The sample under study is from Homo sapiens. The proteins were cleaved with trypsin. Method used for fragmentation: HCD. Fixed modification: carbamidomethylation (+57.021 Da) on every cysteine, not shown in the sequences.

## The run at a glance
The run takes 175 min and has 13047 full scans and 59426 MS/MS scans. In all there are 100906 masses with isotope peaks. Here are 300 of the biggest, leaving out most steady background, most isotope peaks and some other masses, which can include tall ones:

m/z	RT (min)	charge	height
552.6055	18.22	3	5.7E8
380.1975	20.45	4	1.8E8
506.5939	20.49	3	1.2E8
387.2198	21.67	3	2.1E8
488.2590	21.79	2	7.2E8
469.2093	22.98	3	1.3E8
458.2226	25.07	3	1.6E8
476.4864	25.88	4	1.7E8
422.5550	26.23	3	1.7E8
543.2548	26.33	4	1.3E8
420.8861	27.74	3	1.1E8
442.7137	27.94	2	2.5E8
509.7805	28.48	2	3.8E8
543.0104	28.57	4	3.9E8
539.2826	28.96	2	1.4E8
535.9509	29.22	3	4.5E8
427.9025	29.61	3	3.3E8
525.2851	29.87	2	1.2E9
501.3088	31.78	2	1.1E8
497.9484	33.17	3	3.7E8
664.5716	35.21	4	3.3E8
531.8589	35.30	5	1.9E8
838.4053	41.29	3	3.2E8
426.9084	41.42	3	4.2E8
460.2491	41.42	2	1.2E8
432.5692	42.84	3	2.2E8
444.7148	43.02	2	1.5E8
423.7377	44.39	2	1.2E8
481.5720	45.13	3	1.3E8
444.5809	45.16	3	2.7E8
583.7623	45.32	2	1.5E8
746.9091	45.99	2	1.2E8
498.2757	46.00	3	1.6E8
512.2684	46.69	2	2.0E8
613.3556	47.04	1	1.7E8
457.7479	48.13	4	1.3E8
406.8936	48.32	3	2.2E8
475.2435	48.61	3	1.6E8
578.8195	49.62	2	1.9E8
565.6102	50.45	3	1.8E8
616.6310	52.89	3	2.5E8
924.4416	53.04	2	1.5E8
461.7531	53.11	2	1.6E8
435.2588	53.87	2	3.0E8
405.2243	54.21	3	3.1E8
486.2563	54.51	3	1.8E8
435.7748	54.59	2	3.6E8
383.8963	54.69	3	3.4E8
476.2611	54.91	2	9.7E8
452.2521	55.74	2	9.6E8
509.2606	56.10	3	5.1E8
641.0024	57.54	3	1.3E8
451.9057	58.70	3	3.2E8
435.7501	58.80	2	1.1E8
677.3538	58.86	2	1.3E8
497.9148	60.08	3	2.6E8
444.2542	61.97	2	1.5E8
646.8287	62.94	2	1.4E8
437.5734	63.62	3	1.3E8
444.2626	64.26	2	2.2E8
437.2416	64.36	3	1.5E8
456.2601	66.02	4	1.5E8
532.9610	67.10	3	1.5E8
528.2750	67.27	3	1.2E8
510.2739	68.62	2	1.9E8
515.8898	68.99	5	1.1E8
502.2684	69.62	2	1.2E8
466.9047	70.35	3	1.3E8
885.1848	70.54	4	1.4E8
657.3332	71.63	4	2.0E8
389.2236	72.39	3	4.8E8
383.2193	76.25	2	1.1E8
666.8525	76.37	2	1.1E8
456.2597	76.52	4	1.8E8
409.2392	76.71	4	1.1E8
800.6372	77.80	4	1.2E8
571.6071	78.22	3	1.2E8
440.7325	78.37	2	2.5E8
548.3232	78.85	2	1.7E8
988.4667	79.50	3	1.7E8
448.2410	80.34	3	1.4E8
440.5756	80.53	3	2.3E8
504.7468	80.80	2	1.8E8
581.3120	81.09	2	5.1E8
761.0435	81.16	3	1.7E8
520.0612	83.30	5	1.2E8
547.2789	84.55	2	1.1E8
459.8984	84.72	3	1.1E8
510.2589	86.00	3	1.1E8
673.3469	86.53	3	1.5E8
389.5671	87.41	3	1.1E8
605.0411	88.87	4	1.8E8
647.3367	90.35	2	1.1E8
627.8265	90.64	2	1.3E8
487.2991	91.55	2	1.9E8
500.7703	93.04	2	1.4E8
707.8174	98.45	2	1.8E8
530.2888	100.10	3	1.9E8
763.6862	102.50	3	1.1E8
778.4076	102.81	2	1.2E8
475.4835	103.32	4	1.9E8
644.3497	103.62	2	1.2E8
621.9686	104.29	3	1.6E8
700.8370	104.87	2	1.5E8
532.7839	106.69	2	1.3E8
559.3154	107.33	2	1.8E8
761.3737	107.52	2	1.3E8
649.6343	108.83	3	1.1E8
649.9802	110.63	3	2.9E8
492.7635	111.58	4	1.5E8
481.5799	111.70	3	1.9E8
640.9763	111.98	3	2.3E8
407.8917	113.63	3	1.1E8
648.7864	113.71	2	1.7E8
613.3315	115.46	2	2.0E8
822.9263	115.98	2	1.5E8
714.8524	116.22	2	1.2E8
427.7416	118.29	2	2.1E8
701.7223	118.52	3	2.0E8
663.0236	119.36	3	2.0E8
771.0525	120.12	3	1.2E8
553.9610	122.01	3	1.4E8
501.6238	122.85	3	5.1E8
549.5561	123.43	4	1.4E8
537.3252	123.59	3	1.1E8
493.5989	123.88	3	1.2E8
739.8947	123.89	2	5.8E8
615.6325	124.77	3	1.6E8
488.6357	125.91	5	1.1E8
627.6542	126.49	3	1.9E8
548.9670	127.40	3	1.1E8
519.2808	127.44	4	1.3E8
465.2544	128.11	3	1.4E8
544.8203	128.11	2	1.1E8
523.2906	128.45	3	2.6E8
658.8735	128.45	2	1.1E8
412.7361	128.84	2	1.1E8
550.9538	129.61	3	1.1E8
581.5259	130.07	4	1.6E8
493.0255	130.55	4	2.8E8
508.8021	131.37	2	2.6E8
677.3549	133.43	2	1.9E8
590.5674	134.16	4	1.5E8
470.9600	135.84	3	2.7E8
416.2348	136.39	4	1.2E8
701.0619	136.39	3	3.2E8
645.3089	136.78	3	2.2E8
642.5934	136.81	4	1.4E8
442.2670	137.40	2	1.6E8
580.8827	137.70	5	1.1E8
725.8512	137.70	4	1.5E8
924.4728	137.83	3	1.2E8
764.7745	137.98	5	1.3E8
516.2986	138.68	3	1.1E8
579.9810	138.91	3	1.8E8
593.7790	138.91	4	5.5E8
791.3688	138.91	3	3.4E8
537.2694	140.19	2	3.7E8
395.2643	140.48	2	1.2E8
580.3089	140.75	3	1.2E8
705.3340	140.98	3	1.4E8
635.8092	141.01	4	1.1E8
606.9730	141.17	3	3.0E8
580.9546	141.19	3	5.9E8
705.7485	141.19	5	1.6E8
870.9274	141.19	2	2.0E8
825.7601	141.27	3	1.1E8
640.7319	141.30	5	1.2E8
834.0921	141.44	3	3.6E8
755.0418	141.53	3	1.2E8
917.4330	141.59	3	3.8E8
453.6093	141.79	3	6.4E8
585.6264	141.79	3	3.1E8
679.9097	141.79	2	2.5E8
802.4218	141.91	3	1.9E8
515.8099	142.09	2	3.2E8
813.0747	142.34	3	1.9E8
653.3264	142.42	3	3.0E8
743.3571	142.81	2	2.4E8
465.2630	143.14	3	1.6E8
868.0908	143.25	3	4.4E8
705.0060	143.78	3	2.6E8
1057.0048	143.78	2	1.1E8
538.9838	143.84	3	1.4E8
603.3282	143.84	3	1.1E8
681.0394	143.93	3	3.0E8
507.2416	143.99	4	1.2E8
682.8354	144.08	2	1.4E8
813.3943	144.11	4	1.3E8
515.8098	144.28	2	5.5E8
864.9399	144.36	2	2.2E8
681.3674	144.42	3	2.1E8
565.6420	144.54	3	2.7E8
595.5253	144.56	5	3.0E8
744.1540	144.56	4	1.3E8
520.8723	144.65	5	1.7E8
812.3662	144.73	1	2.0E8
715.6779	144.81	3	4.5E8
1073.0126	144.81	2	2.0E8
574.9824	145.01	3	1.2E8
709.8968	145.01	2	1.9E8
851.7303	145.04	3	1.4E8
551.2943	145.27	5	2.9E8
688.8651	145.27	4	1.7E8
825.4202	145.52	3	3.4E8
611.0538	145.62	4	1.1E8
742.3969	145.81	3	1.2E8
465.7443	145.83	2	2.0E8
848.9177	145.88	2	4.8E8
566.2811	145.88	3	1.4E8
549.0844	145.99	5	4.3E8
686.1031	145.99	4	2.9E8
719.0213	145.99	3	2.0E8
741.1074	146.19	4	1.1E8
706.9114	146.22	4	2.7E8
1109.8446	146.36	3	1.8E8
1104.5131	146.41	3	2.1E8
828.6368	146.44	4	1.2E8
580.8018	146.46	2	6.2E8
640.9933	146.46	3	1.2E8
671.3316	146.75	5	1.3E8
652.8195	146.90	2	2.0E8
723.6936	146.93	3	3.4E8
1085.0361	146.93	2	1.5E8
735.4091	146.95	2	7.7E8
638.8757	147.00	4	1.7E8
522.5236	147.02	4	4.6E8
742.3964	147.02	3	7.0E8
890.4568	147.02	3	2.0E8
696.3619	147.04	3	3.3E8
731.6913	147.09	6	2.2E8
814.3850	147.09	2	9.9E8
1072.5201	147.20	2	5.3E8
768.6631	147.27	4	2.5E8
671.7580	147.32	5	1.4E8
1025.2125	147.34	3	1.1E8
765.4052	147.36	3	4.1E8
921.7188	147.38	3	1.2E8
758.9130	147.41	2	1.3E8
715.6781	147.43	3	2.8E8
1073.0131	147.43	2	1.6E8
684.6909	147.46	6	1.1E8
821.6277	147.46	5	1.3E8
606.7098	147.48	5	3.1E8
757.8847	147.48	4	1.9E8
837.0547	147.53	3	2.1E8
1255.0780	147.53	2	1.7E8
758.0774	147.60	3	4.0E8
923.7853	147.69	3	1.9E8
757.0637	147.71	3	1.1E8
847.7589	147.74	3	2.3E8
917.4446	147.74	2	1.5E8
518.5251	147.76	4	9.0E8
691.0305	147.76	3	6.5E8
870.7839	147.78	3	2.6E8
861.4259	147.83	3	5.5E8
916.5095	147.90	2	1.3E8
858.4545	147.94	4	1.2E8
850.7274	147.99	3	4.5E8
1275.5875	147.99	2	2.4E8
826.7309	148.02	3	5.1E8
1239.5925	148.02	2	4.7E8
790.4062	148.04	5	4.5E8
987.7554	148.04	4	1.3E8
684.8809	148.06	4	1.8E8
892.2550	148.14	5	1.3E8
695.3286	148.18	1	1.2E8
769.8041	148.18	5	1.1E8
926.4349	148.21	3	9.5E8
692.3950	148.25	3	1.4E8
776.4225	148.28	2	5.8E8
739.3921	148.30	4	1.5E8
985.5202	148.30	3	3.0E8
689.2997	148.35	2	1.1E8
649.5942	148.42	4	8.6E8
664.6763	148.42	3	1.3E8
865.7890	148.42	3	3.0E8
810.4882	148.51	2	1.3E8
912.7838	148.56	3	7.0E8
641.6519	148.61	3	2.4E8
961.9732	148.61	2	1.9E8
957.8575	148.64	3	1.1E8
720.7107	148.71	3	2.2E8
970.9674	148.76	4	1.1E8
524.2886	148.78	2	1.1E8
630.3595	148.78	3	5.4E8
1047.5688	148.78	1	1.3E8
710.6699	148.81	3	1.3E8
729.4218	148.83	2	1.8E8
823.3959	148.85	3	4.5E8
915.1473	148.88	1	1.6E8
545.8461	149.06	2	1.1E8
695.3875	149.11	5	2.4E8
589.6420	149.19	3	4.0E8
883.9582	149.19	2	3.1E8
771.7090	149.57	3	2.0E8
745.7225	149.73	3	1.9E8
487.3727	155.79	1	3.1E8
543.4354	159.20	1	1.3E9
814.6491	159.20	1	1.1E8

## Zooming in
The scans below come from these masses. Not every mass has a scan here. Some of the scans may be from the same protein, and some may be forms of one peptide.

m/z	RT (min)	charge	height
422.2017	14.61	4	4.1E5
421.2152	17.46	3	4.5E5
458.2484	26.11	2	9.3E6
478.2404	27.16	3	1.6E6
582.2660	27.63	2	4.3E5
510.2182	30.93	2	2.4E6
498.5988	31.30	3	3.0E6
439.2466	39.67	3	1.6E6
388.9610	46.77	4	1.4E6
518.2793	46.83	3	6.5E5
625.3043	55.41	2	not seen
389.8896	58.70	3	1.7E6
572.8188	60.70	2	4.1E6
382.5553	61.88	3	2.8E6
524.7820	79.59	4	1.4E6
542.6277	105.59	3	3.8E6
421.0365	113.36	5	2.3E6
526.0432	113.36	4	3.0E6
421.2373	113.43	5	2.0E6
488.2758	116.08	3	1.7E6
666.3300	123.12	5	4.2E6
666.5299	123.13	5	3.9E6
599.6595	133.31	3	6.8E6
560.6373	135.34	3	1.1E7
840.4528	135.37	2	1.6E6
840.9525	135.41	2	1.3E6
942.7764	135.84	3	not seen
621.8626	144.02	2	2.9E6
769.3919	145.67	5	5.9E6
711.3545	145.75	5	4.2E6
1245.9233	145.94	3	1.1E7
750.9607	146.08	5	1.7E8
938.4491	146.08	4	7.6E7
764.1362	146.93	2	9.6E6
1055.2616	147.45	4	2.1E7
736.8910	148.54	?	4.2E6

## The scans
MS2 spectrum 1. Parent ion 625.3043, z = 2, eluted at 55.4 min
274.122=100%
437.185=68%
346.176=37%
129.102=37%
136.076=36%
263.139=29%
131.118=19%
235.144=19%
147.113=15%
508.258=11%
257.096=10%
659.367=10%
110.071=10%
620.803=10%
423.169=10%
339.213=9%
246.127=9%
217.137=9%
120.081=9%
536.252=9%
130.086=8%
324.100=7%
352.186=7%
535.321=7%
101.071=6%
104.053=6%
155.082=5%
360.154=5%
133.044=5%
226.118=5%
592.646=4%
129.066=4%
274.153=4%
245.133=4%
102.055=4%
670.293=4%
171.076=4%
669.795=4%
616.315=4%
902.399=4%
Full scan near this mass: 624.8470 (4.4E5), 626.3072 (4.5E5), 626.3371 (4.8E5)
Peaks accounted for: nothing assigned
Suggested sequence: no reliable match

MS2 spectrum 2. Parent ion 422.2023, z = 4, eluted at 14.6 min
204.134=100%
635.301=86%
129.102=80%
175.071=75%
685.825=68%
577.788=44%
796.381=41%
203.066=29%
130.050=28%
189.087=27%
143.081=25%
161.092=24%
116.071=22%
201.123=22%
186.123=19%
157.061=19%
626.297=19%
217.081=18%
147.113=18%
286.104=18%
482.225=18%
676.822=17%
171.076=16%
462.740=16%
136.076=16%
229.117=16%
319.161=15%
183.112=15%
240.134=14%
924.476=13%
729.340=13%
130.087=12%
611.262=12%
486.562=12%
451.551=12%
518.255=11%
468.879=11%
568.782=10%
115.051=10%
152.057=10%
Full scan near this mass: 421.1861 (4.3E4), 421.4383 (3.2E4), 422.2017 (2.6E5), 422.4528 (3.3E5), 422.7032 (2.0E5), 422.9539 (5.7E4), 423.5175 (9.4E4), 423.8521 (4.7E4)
Peaks accounted for: nothing assigned
Suggested sequence: unidentified

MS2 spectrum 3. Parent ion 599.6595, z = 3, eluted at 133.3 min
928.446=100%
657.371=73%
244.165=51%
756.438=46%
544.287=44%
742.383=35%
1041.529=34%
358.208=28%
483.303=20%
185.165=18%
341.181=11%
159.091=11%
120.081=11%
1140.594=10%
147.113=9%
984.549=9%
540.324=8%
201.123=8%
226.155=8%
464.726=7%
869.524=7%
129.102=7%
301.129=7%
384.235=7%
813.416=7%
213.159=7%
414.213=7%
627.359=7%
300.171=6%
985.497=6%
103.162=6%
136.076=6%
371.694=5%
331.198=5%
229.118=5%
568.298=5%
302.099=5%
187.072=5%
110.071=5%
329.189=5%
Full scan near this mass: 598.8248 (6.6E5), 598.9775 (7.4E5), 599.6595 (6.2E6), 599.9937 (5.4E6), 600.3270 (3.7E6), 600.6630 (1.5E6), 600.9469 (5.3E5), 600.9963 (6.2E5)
Peaks accounted for:
147.113: y1
244.165: y2
358.208: y3
544.287: y4
657.371: y5
329.189: y5++
756.438: y6
869.524: y7
984.549: y8
384.235: b4
483.303: b5
540.324: b6
627.359: b7
742.383: b8
371.694: b8++
813.416: b9
928.446: b10
464.726: b10++
1041.529: b11
1140.594: b12
129.102: y1-H2O
226.155: y2-H2O
341.181: y3-NH3
185.165: int. LV-CO
187.072: int. DA
201.123: int. DL-CO
213.159: int. LV
229.118: int. DL
300.171: int. IW
301.129: int. WN
302.099: int. DAD
414.213: int. IWN
159.091: W immonium
Suggested sequence: GRVAVGSDADLVIWNPK (99%)

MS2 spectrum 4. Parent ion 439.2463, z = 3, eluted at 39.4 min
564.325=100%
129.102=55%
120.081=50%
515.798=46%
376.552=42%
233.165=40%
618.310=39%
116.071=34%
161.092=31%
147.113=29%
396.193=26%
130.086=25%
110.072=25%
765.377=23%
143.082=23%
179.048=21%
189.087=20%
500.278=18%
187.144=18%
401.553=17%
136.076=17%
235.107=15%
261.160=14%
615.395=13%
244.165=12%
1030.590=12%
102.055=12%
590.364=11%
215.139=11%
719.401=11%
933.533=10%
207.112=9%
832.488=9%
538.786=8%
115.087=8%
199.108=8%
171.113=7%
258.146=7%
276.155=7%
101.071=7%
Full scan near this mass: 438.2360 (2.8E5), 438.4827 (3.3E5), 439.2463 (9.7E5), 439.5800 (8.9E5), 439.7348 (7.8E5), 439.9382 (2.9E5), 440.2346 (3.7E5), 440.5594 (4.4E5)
Peaks accounted for:
147.113: y1
590.364: y5
719.401: y6
832.488: y7
933.533: y8
1030.590: y9
515.798: y9++
564.325: y10++
376.552: y10+++
189.087: b2
129.102: y1-H2O
130.086: y1-NH3
161.092: a2
258.146: a3
102.055: E immonium
Suggested sequence: STPPTLETVRSK (99%)

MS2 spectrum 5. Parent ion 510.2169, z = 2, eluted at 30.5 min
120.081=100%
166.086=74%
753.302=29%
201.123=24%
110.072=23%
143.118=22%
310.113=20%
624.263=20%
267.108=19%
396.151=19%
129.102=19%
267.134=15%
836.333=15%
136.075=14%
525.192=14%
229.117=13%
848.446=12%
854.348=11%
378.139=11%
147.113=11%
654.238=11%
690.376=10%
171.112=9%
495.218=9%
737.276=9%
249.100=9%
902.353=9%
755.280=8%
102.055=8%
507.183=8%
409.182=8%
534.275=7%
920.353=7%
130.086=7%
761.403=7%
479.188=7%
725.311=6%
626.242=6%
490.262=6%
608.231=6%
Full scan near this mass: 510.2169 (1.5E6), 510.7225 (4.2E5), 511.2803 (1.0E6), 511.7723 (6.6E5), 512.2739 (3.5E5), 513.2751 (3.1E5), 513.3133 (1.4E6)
Peaks accounted for:
147.113: y1
201.123: b2
129.102: y1-H2O
130.086: y1-NH3
102.055: E immonium
110.072: H immonium
Suggested sequence: TVHDECMK (25%)

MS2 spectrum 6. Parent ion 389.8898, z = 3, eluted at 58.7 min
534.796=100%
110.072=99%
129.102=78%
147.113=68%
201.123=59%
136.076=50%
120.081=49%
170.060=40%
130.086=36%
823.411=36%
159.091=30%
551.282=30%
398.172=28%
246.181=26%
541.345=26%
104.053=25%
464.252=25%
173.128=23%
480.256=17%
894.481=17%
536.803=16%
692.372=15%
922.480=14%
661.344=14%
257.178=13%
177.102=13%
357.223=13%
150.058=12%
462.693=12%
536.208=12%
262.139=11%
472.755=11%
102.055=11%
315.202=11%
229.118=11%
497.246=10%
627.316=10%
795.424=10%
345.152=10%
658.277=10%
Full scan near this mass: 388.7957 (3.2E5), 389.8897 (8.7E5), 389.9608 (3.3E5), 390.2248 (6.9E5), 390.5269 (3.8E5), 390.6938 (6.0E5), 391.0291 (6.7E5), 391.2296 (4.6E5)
Peaks accounted for:
147.113: y1
246.181: y2
464.252: y4
627.316: y5
534.796: y9++
201.123: b2
357.223: b3
541.345: b5
922.480: b8
129.102: y1-H2O
130.086: y1-NH3
173.128: a2
894.481: a8
104.053: M immonium
136.076: Y immonium
Suggested sequence: VTRIAYSMVK (99%)

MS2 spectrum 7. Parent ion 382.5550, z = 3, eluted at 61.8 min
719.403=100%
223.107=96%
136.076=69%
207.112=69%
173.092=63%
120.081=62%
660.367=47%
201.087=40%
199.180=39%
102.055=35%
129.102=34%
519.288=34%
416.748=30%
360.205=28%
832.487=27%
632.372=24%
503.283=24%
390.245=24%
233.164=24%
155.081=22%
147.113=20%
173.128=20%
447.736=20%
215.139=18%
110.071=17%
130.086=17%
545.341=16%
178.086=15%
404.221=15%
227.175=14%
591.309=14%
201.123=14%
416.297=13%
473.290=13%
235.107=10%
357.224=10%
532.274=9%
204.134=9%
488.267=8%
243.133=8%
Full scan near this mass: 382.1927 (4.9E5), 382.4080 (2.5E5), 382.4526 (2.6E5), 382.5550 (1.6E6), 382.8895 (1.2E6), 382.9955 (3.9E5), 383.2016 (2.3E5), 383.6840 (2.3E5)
Peaks accounted for:
147.113: y1
390.245: y3
519.288: y4
632.372: y5
719.403: y6
360.205: y6++
832.487: y7
416.748: y7++
473.290: y8++
201.087: b2
129.102: y1-H2O
130.086: y1-NH3
173.092: a2
102.055: E immonium
Suggested sequence: AEILSLESRK (99%)

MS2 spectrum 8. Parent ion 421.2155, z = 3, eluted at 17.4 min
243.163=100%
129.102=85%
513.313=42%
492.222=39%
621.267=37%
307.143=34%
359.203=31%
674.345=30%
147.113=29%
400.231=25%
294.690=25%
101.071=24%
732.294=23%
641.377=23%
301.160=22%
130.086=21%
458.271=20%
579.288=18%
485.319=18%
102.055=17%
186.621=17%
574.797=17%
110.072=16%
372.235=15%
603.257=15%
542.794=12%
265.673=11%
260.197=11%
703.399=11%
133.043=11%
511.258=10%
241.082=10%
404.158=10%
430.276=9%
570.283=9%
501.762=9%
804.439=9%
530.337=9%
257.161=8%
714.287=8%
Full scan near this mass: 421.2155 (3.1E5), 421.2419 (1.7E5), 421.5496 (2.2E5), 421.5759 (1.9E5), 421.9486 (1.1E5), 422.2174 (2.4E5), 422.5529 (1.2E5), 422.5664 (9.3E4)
Peaks accounted for:
147.113: y1
307.143: y2
492.222: y4
621.267: y5
301.160: b3
400.231: b4
513.313: b5
257.161: b5++
641.377: b6
129.102: y1-H2O
130.086: y1-NH3
404.158: y3-NH3
603.257: y5-H2O
732.294: y6-NH3
579.288: y10-NH3++
372.235: a4
485.319: a5
101.071: Q immonium
102.055: E immonium
133.043: C(cam) immonium
Suggested sequence: SGRVLQEANCK (99%)

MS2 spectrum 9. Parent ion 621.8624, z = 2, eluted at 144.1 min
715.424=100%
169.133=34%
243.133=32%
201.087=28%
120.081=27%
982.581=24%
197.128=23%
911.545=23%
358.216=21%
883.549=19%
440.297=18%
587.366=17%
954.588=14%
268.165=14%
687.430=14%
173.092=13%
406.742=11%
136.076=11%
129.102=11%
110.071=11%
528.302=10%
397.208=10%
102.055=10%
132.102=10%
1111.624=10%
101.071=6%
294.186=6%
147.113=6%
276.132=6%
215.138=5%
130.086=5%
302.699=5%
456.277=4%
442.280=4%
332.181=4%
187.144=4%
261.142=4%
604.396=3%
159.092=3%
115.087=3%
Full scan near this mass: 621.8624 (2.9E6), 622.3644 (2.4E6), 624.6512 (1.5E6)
Peaks accounted for:
132.102: y1
261.142: y2
332.181: y3
528.302: y5
440.297: b4
587.366: b5
294.186: b5++
715.424: b6
358.216: b6++
406.742: b7++
911.545: b8
456.277: b8++
982.581: b9
1111.624: b10
243.133: y2-H2O
687.430: a6
883.549: a8
954.588: a9
169.133: int. PV-CO
173.092: int. AE-CO
197.128: int. PV
201.087: int. AE
268.165: int. PVA
276.132: int. FQ
397.208: int. PVAE
101.071: Q immonium
102.055: E immonium
120.081: F immonium
Suggested sequence: RALVFQPVAEL (99%)

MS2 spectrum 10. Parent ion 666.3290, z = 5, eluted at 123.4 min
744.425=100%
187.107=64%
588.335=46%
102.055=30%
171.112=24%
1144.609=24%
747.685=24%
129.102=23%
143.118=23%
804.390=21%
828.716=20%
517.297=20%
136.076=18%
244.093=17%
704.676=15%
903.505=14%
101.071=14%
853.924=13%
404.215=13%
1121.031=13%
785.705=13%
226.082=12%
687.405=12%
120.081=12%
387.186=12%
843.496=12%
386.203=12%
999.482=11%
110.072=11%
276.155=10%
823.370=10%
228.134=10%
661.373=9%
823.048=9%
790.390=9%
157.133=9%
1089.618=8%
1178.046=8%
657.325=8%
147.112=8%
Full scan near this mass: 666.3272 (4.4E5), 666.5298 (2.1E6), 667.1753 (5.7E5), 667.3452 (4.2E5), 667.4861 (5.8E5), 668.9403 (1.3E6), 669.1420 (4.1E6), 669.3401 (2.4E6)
Peaks accounted for:
147.112: y1
276.155: y2
404.215: y3
517.297: y4
588.335: y5
687.405: y6
744.425: y7
843.496: y8
171.112: b2
804.390: b14++
853.924: b15++
999.482: b17++
704.676: b18+++
1121.031: b19++
747.685: b19+++
1178.046: b20++
785.705: b20+++
828.716: b21+++
129.102: y1-H2O
386.203: y3-H2O
387.186: y3-NH3
143.118: a2
226.082: int. NE-H2O
228.134: int. GVA
244.093: int. NE
101.071: Q immonium
102.055: E immonium
110.072: H immonium
136.076: Y immonium
Suggested sequence: VAIDVGYRHIDCAHVYQNENEVGVAIQEK at M+1 (98%)

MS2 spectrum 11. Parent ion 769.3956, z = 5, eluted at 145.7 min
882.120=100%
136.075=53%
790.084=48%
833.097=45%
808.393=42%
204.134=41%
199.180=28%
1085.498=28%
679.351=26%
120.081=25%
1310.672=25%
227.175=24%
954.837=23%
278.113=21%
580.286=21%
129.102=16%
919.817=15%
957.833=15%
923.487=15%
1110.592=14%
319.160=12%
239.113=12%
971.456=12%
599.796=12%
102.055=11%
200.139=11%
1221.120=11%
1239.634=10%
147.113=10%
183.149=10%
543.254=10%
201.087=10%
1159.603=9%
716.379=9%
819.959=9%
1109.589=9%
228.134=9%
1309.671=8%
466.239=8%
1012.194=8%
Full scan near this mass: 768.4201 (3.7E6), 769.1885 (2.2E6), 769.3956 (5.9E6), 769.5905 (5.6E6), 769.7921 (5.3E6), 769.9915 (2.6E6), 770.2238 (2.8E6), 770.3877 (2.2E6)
Peaks accounted for:
147.113: y1
204.134: y2
319.160: y3
1159.603: y11
819.959: y16++
790.084: y23+++
833.097: y24+++
882.120: y25+++
919.817: y26+++
957.833: y27+++
239.113: b2
466.239: b4
580.286: b5
679.351: b6
808.393: b7
971.456: b8
1085.498: b9
543.254: b9++
599.796: b10++
129.102: y1-H2O
200.139: int. NL-CO
228.134: int. NL
278.113: int. YN
102.055: E immonium
120.081: F immonium
136.075: Y immonium
Suggested sequence: THNLNVEYNIFEGVECRGAPAVVISQGRVALEDGK at M+1 (90%)

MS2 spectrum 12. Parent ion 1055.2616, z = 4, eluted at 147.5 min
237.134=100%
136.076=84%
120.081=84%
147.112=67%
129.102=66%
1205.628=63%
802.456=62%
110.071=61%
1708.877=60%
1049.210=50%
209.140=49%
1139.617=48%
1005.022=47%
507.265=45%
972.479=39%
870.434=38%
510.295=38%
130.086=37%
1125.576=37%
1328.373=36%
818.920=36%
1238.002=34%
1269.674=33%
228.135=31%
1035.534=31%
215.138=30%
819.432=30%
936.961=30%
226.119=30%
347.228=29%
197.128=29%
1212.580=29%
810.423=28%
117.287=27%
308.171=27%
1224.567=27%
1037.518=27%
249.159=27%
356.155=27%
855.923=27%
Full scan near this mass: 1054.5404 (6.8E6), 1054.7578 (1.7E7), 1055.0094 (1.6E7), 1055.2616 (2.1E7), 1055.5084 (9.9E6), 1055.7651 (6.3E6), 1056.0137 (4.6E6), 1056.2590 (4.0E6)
Peaks accounted for:
147.112: y1
347.228: y3
510.295: y4
870.434: y7
1212.580: y10
237.134: b2
308.171: b3
936.961: b16++
972.479: b17++
129.102: y1-H2O
130.086: y1-NH3
209.140: a2
228.135: int. NI
356.155: int. PSGN
110.071: H immonium
120.081: F immonium
136.076: Y immonium
Suggested sequence: VHAIPLRSSWVMTCAYAPSGNFVACGGLDNICSIYSLK at M+3 (50%); VHAIPLRSSWVMTCAYAPSGN[Deamidated]FVACGGLDNICSIYSLK at M+2 (10%)
Deamidation and a 13C precursor both add about 1 Da.

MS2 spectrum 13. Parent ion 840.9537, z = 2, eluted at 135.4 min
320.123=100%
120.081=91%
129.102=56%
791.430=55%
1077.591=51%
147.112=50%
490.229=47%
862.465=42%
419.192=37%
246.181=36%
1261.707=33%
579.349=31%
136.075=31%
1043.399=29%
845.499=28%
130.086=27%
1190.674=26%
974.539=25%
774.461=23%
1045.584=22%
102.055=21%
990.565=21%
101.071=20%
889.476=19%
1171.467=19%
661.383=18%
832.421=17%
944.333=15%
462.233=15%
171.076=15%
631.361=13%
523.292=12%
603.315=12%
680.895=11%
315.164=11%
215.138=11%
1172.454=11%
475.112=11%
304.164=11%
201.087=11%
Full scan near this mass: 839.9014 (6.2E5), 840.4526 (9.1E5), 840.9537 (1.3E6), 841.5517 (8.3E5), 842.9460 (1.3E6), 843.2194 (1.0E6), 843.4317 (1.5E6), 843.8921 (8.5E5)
Peaks accounted for:
147.112: y1
246.181: y2
579.349: y5
791.430: y7
862.465: y8
990.565: y9
1077.591: y10
1190.674: y11
1261.707: y12
631.361: y12++
680.895: y13++
320.123: b3
419.192: b4
490.229: b5
603.315: b6
889.476: b9
129.102: y1-H2O
130.086: y1-NH3
462.233: a5
304.164: int. GFV
120.081: F immonium
136.075: Y immonium
Suggested sequence: DGFVALSKAPDGYIVK at M+1 (99%)

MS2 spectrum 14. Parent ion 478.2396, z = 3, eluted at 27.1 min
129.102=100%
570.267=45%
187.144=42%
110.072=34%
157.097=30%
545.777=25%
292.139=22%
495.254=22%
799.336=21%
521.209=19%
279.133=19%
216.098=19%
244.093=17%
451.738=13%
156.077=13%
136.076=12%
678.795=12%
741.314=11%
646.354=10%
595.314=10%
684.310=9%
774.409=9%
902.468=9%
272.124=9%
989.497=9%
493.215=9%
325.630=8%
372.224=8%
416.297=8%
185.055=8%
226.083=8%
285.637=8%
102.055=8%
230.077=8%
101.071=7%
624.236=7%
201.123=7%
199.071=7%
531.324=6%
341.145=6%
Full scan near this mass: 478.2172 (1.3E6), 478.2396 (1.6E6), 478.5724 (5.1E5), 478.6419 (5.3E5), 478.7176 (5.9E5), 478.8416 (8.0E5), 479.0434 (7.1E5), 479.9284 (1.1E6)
Peaks accounted for:
416.297: y3
531.324: y4
646.354: y5
774.409: y6
902.468: y8
451.738: y8++
989.497: y9
495.254: y9++
545.777: y10++
595.314: y11++
244.093: b2
129.102: y1-H2O
226.083: b2-H2O
216.098: a2
101.071: Q immonium
102.055: E immonium
Suggested sequence: NEVTSGAQDDLRK (99%)

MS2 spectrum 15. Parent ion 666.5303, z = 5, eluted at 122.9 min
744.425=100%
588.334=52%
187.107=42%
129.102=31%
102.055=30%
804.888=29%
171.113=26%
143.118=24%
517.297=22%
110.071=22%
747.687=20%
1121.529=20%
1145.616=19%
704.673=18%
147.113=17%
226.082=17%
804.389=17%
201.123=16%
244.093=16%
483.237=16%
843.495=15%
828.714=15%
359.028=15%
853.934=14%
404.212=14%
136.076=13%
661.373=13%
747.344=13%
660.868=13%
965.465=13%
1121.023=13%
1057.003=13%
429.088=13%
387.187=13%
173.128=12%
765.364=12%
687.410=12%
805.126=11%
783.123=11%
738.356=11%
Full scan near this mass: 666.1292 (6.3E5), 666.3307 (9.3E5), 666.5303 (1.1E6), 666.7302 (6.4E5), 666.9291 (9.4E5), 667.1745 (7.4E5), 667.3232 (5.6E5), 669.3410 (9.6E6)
Peaks accounted for:
147.113: y1
404.212: y3
517.297: y4
588.334: y5
744.425: y7
843.495: y8
171.113: b2
804.389: b14++
704.673: b18+++
1121.023: b19++
747.687: b19+++
828.714: b21+++
129.102: y1-H2O
387.187: y3-NH3
143.118: a2
226.082: int. NE-H2O
244.093: int. NE
102.055: E immonium
110.071: H immonium
136.076: Y immonium
804.888: b14++ M+1
1121.529: b19++ M+1
Suggested sequence: VAIDVGYRHIDCAHVYQNENEVGVAIQEK at M+2 (80%)

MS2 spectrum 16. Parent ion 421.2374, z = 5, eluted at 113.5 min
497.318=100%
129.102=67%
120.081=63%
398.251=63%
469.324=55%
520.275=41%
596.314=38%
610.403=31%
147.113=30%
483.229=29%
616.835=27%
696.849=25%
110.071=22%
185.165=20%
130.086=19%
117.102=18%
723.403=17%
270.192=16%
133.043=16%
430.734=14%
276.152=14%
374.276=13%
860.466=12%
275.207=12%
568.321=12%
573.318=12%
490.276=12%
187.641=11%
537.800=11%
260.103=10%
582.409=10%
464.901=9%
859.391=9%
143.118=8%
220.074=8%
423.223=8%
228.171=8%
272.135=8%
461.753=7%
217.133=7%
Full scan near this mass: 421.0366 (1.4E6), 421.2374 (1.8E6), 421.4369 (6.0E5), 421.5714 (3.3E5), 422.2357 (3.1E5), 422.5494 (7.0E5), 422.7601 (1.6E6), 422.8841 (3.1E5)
Peaks accounted for:
147.113: y1
275.207: y2
374.276: y3
187.641: y3++
723.403: y6
860.466: y7
430.734: y7++
537.800: y9++
573.318: y10++
616.835: y11++
696.849: y12++
464.901: y12+++
270.192: b2
398.251: b3
497.318: b4
610.403: b5
129.102: y1-H2O
130.086: y1-NH3
469.324: a4
582.409: a5
228.171: int. VK
110.071: H immonium
120.081: F immonium
133.043: C(cam) immonium
Suggested sequence: RLQVIVCSATLHSFDVKK at M+1 (99%)

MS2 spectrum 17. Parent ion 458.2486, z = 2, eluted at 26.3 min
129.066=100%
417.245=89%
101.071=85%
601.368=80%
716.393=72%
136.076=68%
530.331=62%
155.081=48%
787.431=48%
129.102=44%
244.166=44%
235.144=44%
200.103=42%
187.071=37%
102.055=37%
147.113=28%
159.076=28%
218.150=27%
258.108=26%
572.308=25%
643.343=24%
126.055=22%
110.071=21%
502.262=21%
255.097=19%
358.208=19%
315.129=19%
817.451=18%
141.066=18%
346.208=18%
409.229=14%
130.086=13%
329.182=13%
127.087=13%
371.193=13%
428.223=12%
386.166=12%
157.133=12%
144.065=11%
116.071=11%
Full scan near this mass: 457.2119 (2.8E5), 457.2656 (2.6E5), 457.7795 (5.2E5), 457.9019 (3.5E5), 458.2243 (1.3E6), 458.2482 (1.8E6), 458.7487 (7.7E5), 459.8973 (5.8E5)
Peaks accounted for:
147.113: y1
218.150: y2
346.208: y3
417.245: y4
530.331: y5
601.368: y6
716.393: y7
787.431: y8
129.066: b2
200.103: b3
315.129: b4
386.166: b5
129.102: y1-H2O
130.086: y1-NH3
329.182: y3-NH3
101.071: a2
159.076: int. AD-CO
187.071: int. AD
258.108: int. AAD
371.193: int. ADAI
Suggested sequence: GAADAIAQAK (99%)

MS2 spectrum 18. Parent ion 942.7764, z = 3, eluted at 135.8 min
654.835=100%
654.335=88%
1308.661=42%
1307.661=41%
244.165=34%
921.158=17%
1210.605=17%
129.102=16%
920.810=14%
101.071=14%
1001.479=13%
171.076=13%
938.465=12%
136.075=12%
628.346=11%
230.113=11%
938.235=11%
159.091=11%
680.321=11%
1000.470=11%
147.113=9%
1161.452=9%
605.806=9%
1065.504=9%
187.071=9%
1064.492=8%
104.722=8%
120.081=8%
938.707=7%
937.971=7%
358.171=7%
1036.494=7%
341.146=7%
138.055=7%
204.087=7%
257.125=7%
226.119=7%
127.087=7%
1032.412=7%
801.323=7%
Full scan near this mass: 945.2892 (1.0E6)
Peaks accounted for:
147.113: y1
244.165: y2
628.346: y5
1000.470: y9
1210.605: y11
605.806: y11++
1307.661: y12
654.335: y12++
801.323: b7
129.102: y1-H2O
101.071: a1
358.171: int. TQQ
159.091: W immonium
654.835: y12++ M+1
1001.479: y9 M+1
1308.661: y12 M+1
Suggested sequence: QDLGEEETEETQQPPLGGEEPTWPK at M+2 (85%)

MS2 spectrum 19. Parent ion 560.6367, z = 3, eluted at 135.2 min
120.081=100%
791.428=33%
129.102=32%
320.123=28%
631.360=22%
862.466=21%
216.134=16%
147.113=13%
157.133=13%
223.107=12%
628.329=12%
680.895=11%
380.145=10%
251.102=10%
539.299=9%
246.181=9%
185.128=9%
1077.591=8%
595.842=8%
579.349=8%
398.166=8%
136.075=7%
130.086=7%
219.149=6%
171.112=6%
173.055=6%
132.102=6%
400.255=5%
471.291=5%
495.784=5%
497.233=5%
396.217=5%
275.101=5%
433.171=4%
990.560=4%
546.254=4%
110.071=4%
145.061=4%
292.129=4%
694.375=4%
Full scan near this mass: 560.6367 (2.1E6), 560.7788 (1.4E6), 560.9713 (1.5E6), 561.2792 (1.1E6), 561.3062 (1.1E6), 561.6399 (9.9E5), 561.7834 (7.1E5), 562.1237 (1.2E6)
Peaks accounted for:
147.113: y1
246.181: y2
579.349: y5
694.375: y6
791.428: y7
396.217: y7++
862.466: y8
990.560: y9
495.784: y9++
1077.591: y10
539.299: y10++
595.842: y11++
631.360: y12++
680.895: y13++
173.055: b2
320.123: b3
129.102: y1-H2O
130.086: y1-NH3
145.061: a2
292.129: a3
157.133: int. AL-CO
171.112: int. VA
185.128: int. AL
216.134: int. SK
400.255: int. ALSK
433.171: int. PDGY
546.254: int. PDGYI
120.081: F immonium
136.075: Y immonium
Suggested sequence: DGFVALSKAPDGYIVK (99%)

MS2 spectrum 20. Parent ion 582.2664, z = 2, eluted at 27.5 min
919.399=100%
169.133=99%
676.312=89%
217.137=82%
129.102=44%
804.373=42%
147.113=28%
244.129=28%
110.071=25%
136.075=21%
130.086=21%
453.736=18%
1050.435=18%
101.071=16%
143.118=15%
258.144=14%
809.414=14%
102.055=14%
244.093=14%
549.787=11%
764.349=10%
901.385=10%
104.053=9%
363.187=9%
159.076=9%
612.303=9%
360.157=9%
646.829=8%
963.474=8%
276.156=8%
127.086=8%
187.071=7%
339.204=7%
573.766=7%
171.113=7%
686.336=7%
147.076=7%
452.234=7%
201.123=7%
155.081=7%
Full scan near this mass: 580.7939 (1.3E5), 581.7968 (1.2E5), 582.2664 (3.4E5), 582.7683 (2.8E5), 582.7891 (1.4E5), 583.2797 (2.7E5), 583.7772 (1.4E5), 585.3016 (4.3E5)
Peaks accounted for:
147.113: y1
276.156: y2
363.187: y3
676.312: y6
804.373: y8
919.399: y9
1050.435: y10
360.157: b3
129.102: y1-H2O
130.086: y1-NH3
258.144: y2-H2O
901.385: y9-H2O
217.137: a2
244.093: int. DGA
102.055: E immonium
104.053: M immonium
Suggested sequence: LMDGAPSESEK (99%)

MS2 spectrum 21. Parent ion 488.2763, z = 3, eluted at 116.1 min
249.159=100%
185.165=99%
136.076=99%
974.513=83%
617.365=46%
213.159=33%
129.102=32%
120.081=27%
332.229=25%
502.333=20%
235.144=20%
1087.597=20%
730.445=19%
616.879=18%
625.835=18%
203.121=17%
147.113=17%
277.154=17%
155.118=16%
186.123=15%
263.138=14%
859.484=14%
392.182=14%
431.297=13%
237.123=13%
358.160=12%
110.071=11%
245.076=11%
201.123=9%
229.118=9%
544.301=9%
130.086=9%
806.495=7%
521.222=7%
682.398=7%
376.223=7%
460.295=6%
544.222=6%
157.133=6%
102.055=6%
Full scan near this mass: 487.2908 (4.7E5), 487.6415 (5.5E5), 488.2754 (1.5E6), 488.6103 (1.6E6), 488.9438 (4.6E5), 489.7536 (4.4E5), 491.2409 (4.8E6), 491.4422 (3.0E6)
Peaks accounted for:
147.113: y1
332.229: y3
431.297: y4
502.333: y5
617.365: y6
730.445: y7
859.484: y8
974.513: y9
1087.597: y10
544.301: y10++
625.835: y11++
213.159: b2
376.223: b3
129.102: y1-H2O
130.086: y1-NH3
185.165: a2
186.123: int. GK
201.123: int. ID-CO
229.118: int. ID
235.144: int. VY-CO
245.076: int. DE
249.159: int. YI-CO
263.138: int. VY
277.154: int. YI
358.160: int. IDE
392.182: int. YID
521.222: int. YIDE
102.055: E immonium
136.076: Y immonium
Suggested sequence: IVYIDEIDAVGKK (99%)

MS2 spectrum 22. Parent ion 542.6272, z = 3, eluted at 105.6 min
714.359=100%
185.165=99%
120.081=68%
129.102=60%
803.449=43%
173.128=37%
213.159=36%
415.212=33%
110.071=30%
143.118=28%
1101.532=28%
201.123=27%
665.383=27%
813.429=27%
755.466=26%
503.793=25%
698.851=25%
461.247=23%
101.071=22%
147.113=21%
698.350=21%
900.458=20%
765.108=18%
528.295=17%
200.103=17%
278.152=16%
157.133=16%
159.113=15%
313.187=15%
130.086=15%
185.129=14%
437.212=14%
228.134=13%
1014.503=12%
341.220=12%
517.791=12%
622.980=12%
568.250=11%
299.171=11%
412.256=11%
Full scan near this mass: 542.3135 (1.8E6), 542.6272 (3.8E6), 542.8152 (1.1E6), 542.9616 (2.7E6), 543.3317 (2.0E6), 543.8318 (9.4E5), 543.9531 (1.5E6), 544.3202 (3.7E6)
Peaks accounted for:
147.113: y1
278.152: y2
415.212: y3
528.295: y4
714.359: y6
813.429: y7
900.458: y8
1014.503: y9
1101.532: y10
213.159: b2
341.220: b3
412.256: b4
129.102: y1-H2O
130.086: y1-NH3
698.350: y13-H2O++
698.851: y13-NH3++
185.165: a2
157.133: int. AL-CO
173.128: int. LS-CO
185.129: int. AL
200.103: int. QA
201.123: int. LS
228.134: int. VQ
299.171: int. VQA
313.187: int. QAL
437.212: int. GEIH
101.071: Q immonium
110.071: H immonium
Suggested sequence: IVQALSNSVGEIHMK (99%)

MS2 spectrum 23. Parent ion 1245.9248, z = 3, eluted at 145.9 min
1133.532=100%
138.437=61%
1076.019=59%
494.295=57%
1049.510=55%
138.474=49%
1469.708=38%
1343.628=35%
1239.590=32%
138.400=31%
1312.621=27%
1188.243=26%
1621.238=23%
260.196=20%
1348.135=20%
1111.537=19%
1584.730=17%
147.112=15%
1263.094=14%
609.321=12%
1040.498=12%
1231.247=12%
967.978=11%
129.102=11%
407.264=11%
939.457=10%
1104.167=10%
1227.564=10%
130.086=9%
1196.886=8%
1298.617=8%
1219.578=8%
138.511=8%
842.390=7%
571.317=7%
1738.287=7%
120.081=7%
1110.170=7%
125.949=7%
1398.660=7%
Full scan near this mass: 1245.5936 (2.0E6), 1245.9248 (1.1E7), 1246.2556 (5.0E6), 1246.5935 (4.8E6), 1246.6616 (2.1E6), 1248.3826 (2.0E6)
Peaks accounted for:
147.112: y1
260.196: y2
407.264: y3
494.295: y4
609.321: y5
939.457: y8
1040.498: y9
1111.537: y10
1469.708: y14
1584.730: y15
1343.628: y25++
1188.243: y34+++
1049.510: b11
967.978: b19++
1076.019: b21++
1133.532: b22++
1227.564: b24++
1312.621: b26++
1348.135: b27++
1398.660: b28++
1621.238: b32++
1738.287: b34++
129.102: y1-H2O
130.086: y1-NH3
1239.590: parent-H2O+++
120.081: F immonium
Suggested sequence: GDRAGVLAGHDNRVSCLGVTDDGMAVATGSWDSFLK at M+1 (90%)

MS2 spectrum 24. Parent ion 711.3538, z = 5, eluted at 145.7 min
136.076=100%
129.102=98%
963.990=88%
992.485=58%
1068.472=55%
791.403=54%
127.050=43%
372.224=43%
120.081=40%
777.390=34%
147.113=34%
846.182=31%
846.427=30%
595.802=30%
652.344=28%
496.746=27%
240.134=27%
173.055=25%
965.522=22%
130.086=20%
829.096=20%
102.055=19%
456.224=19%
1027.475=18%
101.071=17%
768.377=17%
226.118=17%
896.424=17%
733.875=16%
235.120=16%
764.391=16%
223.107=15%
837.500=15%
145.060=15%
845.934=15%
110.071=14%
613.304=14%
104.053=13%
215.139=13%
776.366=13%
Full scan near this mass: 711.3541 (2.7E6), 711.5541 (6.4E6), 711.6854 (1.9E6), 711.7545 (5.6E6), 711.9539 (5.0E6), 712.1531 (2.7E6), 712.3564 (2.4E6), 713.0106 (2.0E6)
Peaks accounted for:
147.113: y1
372.224: y3
595.802: y10++
652.344: y11++
733.875: y12++
777.390: y13++
963.990: y16++
791.403: y20+++
829.096: y21+++
173.055: b2
613.304: b6
776.366: b7
1068.472: b9
129.102: y1-H2O
130.086: y1-NH3
145.060: a2
226.118: int. PQ
101.071: Q immonium
102.055: E immonium
104.053: M immonium
120.081: F immonium
136.076: Y immonium
Suggested sequence: GDGNIRYYEISTEKPYLSYLMEFRSPAPQK (90%)

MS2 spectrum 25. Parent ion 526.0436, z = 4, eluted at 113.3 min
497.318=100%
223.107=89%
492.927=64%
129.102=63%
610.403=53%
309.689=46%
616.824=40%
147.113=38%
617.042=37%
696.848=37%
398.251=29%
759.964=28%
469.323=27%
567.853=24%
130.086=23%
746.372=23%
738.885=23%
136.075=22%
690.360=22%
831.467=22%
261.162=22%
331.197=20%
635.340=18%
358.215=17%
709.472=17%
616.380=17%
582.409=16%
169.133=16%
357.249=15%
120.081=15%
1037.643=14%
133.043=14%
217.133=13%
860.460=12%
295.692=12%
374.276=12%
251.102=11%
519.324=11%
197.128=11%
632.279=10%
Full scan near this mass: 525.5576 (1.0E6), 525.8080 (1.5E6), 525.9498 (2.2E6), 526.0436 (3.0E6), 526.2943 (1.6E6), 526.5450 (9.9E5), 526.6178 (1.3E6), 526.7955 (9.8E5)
Peaks accounted for:
147.113: y1
374.276: y3
860.460: y7
696.848: y12++
398.251: b3
497.318: b4
610.403: b5
709.472: b6
129.102: y1-H2O
130.086: y1-NH3
357.249: y3-NH3
469.323: a4
582.409: a5
120.081: F immonium
133.043: C(cam) immonium
Suggested sequence: RLQVIVCSATLHSFDVKK (90%)

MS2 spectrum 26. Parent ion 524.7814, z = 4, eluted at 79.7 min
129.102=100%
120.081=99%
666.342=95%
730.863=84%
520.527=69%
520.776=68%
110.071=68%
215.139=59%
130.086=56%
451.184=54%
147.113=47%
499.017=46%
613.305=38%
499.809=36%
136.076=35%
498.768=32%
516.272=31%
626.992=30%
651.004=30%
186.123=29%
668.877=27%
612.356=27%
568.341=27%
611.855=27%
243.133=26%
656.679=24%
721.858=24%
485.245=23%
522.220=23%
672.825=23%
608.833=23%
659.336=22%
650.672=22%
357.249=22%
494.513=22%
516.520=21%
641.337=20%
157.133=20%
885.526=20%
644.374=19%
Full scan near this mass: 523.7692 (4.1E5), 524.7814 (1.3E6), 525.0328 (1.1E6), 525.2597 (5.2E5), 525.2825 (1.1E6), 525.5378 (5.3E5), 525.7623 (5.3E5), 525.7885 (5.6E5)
Peaks accounted for:
147.113: y1
885.526: y8
499.809: y9++
568.341: y10++
611.855: y11++
668.877: y12++
485.245: b4
613.305: b5
626.992: b16+++
650.672: b17+++
129.102: y1-H2O
130.086: y1-NH3
186.123: a2
520.527: parent-NH3++++
110.071: H immonium
120.081: F immonium
520.776: parent-NH3++++ M+1
612.356: y11++ M+1
651.004: b17+++ M+1
Suggested sequence: NVRDQFNSHIQLVRNGAK (99%)

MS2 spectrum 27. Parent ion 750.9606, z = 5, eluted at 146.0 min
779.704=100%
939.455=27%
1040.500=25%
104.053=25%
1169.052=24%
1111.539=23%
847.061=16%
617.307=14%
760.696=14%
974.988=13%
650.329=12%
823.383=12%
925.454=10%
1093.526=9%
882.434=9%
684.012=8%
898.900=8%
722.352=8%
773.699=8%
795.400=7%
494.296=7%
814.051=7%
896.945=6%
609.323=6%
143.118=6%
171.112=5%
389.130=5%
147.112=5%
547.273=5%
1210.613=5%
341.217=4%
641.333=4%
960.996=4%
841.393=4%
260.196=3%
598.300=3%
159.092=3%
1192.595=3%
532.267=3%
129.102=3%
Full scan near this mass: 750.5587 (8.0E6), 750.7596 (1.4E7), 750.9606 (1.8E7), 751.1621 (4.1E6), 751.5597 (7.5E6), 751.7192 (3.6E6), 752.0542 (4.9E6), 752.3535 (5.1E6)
Peaks accounted for:
147.112: y1
260.196: y2
494.296: y4
609.323: y5
795.400: y6
882.434: y7
939.455: y8
1040.500: y9
1111.539: y10
1210.613: y11
129.102: y1-H2O
1093.526: y10-H2O
547.273: y10-H2O++
1192.595: y11-H2O
341.217: int. AGVL
389.130: int. TDDG
104.053: M immonium
159.092: W immonium
Suggested sequence: GDRAGVLAGHDNRVSCLGVTDDGM[Oxidation]AVATGSWDSFLK (85%)

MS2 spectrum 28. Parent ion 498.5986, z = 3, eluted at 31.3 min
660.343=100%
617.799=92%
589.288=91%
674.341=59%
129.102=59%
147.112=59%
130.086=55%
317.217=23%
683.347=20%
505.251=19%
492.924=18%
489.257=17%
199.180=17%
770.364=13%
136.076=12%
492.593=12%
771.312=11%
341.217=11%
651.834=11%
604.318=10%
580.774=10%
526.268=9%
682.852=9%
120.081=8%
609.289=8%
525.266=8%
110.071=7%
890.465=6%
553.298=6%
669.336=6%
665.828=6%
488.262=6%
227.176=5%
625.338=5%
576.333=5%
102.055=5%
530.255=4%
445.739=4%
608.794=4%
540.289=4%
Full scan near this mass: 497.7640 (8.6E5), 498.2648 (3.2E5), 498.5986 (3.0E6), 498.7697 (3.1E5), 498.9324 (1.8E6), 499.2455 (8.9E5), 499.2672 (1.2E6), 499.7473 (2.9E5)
Peaks accounted for:
147.112: y1
317.217: y3
890.465: y8
445.739: y8++
669.336: y13++
505.251: b5
604.318: b6
488.262: b9++
589.288: b11++
617.799: b12++
674.341: b13++
129.102: y1-H2O
130.086: y1-NH3
660.343: y13-H2O++
580.774: b11-NH3++
608.794: b12-H2O++
609.289: b12-NH3++
665.828: b13-NH3++
492.593: parent-H2O+++
492.924: parent-NH3+++
120.081: F immonium
Suggested sequence: RSGFGVSQRSDGLK (99%)

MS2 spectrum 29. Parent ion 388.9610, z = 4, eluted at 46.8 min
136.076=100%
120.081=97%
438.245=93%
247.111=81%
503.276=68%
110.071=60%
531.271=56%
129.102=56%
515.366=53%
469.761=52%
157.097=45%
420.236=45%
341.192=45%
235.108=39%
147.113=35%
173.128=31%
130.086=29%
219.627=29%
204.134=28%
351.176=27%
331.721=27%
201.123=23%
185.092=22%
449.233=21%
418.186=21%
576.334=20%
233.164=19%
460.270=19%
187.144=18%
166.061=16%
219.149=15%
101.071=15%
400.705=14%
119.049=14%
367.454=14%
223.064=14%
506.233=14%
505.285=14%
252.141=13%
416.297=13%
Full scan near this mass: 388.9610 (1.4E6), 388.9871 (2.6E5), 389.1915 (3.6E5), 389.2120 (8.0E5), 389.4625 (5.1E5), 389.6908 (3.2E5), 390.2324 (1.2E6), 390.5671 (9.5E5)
Peaks accounted for:
147.113: y1
204.134: y2
341.192: y3
438.245: y4
219.627: y4++
185.092: b2
400.705: b7++
129.102: y1-H2O
130.086: y1-NH3
420.236: y4-H2O
157.097: a2
101.071: Q immonium
110.071: H immonium
120.081: F immonium
Suggested sequence: SPSRPFQTTIPHGK (90%)

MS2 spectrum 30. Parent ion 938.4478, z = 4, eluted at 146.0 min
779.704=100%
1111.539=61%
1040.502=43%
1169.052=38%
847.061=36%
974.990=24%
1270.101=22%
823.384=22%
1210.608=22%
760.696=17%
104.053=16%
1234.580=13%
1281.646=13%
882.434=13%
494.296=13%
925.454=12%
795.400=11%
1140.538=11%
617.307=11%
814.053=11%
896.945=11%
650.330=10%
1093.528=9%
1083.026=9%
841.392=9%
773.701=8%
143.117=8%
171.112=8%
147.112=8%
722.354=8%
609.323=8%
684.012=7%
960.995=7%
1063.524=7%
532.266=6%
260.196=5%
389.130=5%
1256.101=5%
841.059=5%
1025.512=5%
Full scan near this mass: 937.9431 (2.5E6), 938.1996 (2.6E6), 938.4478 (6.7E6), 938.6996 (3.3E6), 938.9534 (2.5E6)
Same neutral mass as scan 27, in a different charge state and at about the same time. The peaks in common include that scan's y2, y4, y5, y6, y7, y9, y10 and y11.
Peaks accounted for:
147.112: y1
260.196: y2
494.296: y4
609.323: y5
795.400: y6
882.434: y7
1040.502: y9
1111.539: y10
1210.608: y11
1281.646: y12
1093.528: y10-H2O
389.130: int. TDDG
104.053: M immonium
Suggested sequence: GDRAGVLAGHDNRVSCLGVTDDGM[Oxidation]AVATGSWDSFLK (85%)

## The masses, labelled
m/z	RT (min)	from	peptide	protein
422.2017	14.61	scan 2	unknown	-
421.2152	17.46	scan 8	SGRVLQEANCK	CORO2B
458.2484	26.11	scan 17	GAADAIAQAK	DPYSL4
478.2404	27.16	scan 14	NEVTSGAQDDLRK	SPG7
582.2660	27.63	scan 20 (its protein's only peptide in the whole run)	LMDGAPSESEK	SMYD3 (rests on one peptide)
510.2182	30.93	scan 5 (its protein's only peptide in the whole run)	TVHDECMK (only a guess)	DGKE, if the peptide is right (rests on one peptide)
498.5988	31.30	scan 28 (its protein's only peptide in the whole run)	RSGFGVSQRSDGLK	JPH3 (rests on one peptide)
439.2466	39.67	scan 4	STPPTLETVRSK	RNF214
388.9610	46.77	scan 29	SPSRPFQTTIPHGK	STXBP5L
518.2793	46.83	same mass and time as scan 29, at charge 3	SPSRPFQTTIPHGK	STXBP5L
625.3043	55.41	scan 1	unknown	-
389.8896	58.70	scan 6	VTRIAYSMVK	SPG7
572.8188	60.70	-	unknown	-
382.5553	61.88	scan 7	AEILSLESRK	RNF214
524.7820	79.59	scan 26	NVRDQFNSHIQLVRNGAK	RNF214
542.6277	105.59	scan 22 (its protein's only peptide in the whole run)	IVQALSNSVGEIHMK	APBA2 (rests on one peptide)
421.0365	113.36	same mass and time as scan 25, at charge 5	RLQVIVCSATLHSFDVKK	DDX1
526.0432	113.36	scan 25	RLQVIVCSATLHSFDVKK	DDX1
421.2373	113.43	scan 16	RLQVIVCSATLHSFDVKK at M+1	DDX1
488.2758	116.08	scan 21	IVYIDEIDAVGKK	SPG7
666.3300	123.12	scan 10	VAIDVGYRHIDCAHVYQNENEVGVAIQEK at M+1	AKR1B1
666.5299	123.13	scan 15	VAIDVGYRHIDCAHVYQNENEVGVAIQEK at M+2 (uncertain)	AKR1B1, if the peptide is right
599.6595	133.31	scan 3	GRVAVGSDADLVIWNPK	DPYSL4
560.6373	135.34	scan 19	DGFVALSKAPDGYIVK	DDX1
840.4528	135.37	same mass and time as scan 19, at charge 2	DGFVALSKAPDGYIVK	DDX1
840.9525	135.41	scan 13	DGFVALSKAPDGYIVK at M+1	DDX1
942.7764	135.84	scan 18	QDLGEEETEETQQPPLGGEEPTWPK at M+2	SPG7
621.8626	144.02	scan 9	RALVFQPVAEL	PFKM
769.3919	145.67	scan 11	THNLNVEYNIFEGVECRGAPAVVISQGRVALEDGK at M+1	DPYSL4
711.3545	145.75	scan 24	GDGNIRYYEISTEKPYLSYLMEFRSPAPQK	CORO2B
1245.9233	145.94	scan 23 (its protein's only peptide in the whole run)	GDRAGVLAGHDNRVSCLGVTDDGMAVATGSWDSFLK at M+1	GNB2 (rests on one peptide)
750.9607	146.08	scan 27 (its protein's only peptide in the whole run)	GDRAGVLAGHDNRVSCLGVTDDGM[Oxidation]AVATGSWDSFLK	GNB2 (rests on one peptide)
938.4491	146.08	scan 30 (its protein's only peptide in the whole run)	GDRAGVLAGHDNRVSCLGVTDDGM[Oxidation]AVATGSWDSFLK	GNB2 (rests on one peptide)
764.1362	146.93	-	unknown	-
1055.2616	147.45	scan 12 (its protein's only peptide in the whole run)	VHAIPLRSSWVMTCAYAPSGNFVACGGLDNICSIYSLK at M+3 (uncertain)	GNB2, if the peptide is right (rests on one peptide)
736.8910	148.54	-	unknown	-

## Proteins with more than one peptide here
- Scans 3, 11 and 17: 3 peptides of Dihydropyrimidinase-related protein 4 (DPYSL4, O14531). These scans cover residues 259-268, 399-415 and 424-458 of its 572 residues.
- Scans 4, 7 and 26: 3 peptides of RING finger protein 214 (RNF214, Q8ND24). These scans cover residues 351-360, 383-394 and 410-427 of its 703 residues.
- Scans 6, 14, 18 and 21: 4 peptides of Mitochondrial inner membrane m-AAA protease component paraplegin (SPG7, Q9UQ90). These scans cover residues 404-416, 641-663 and 771-795 of its 795 residues.
- Scans 8 and 24: 2 peptides of Coronin-2B (CORO2B, Q9UQ03). These scans cover residues 211-221 and 291-320 of its 480 residues.
- Scans 13, 16, 19 and 25: 2 peptides of ATP-dependent RNA helicase DDX1 (DDX1, Q92499). These scans cover residues 253-268 and 400-417 of its 740 residues.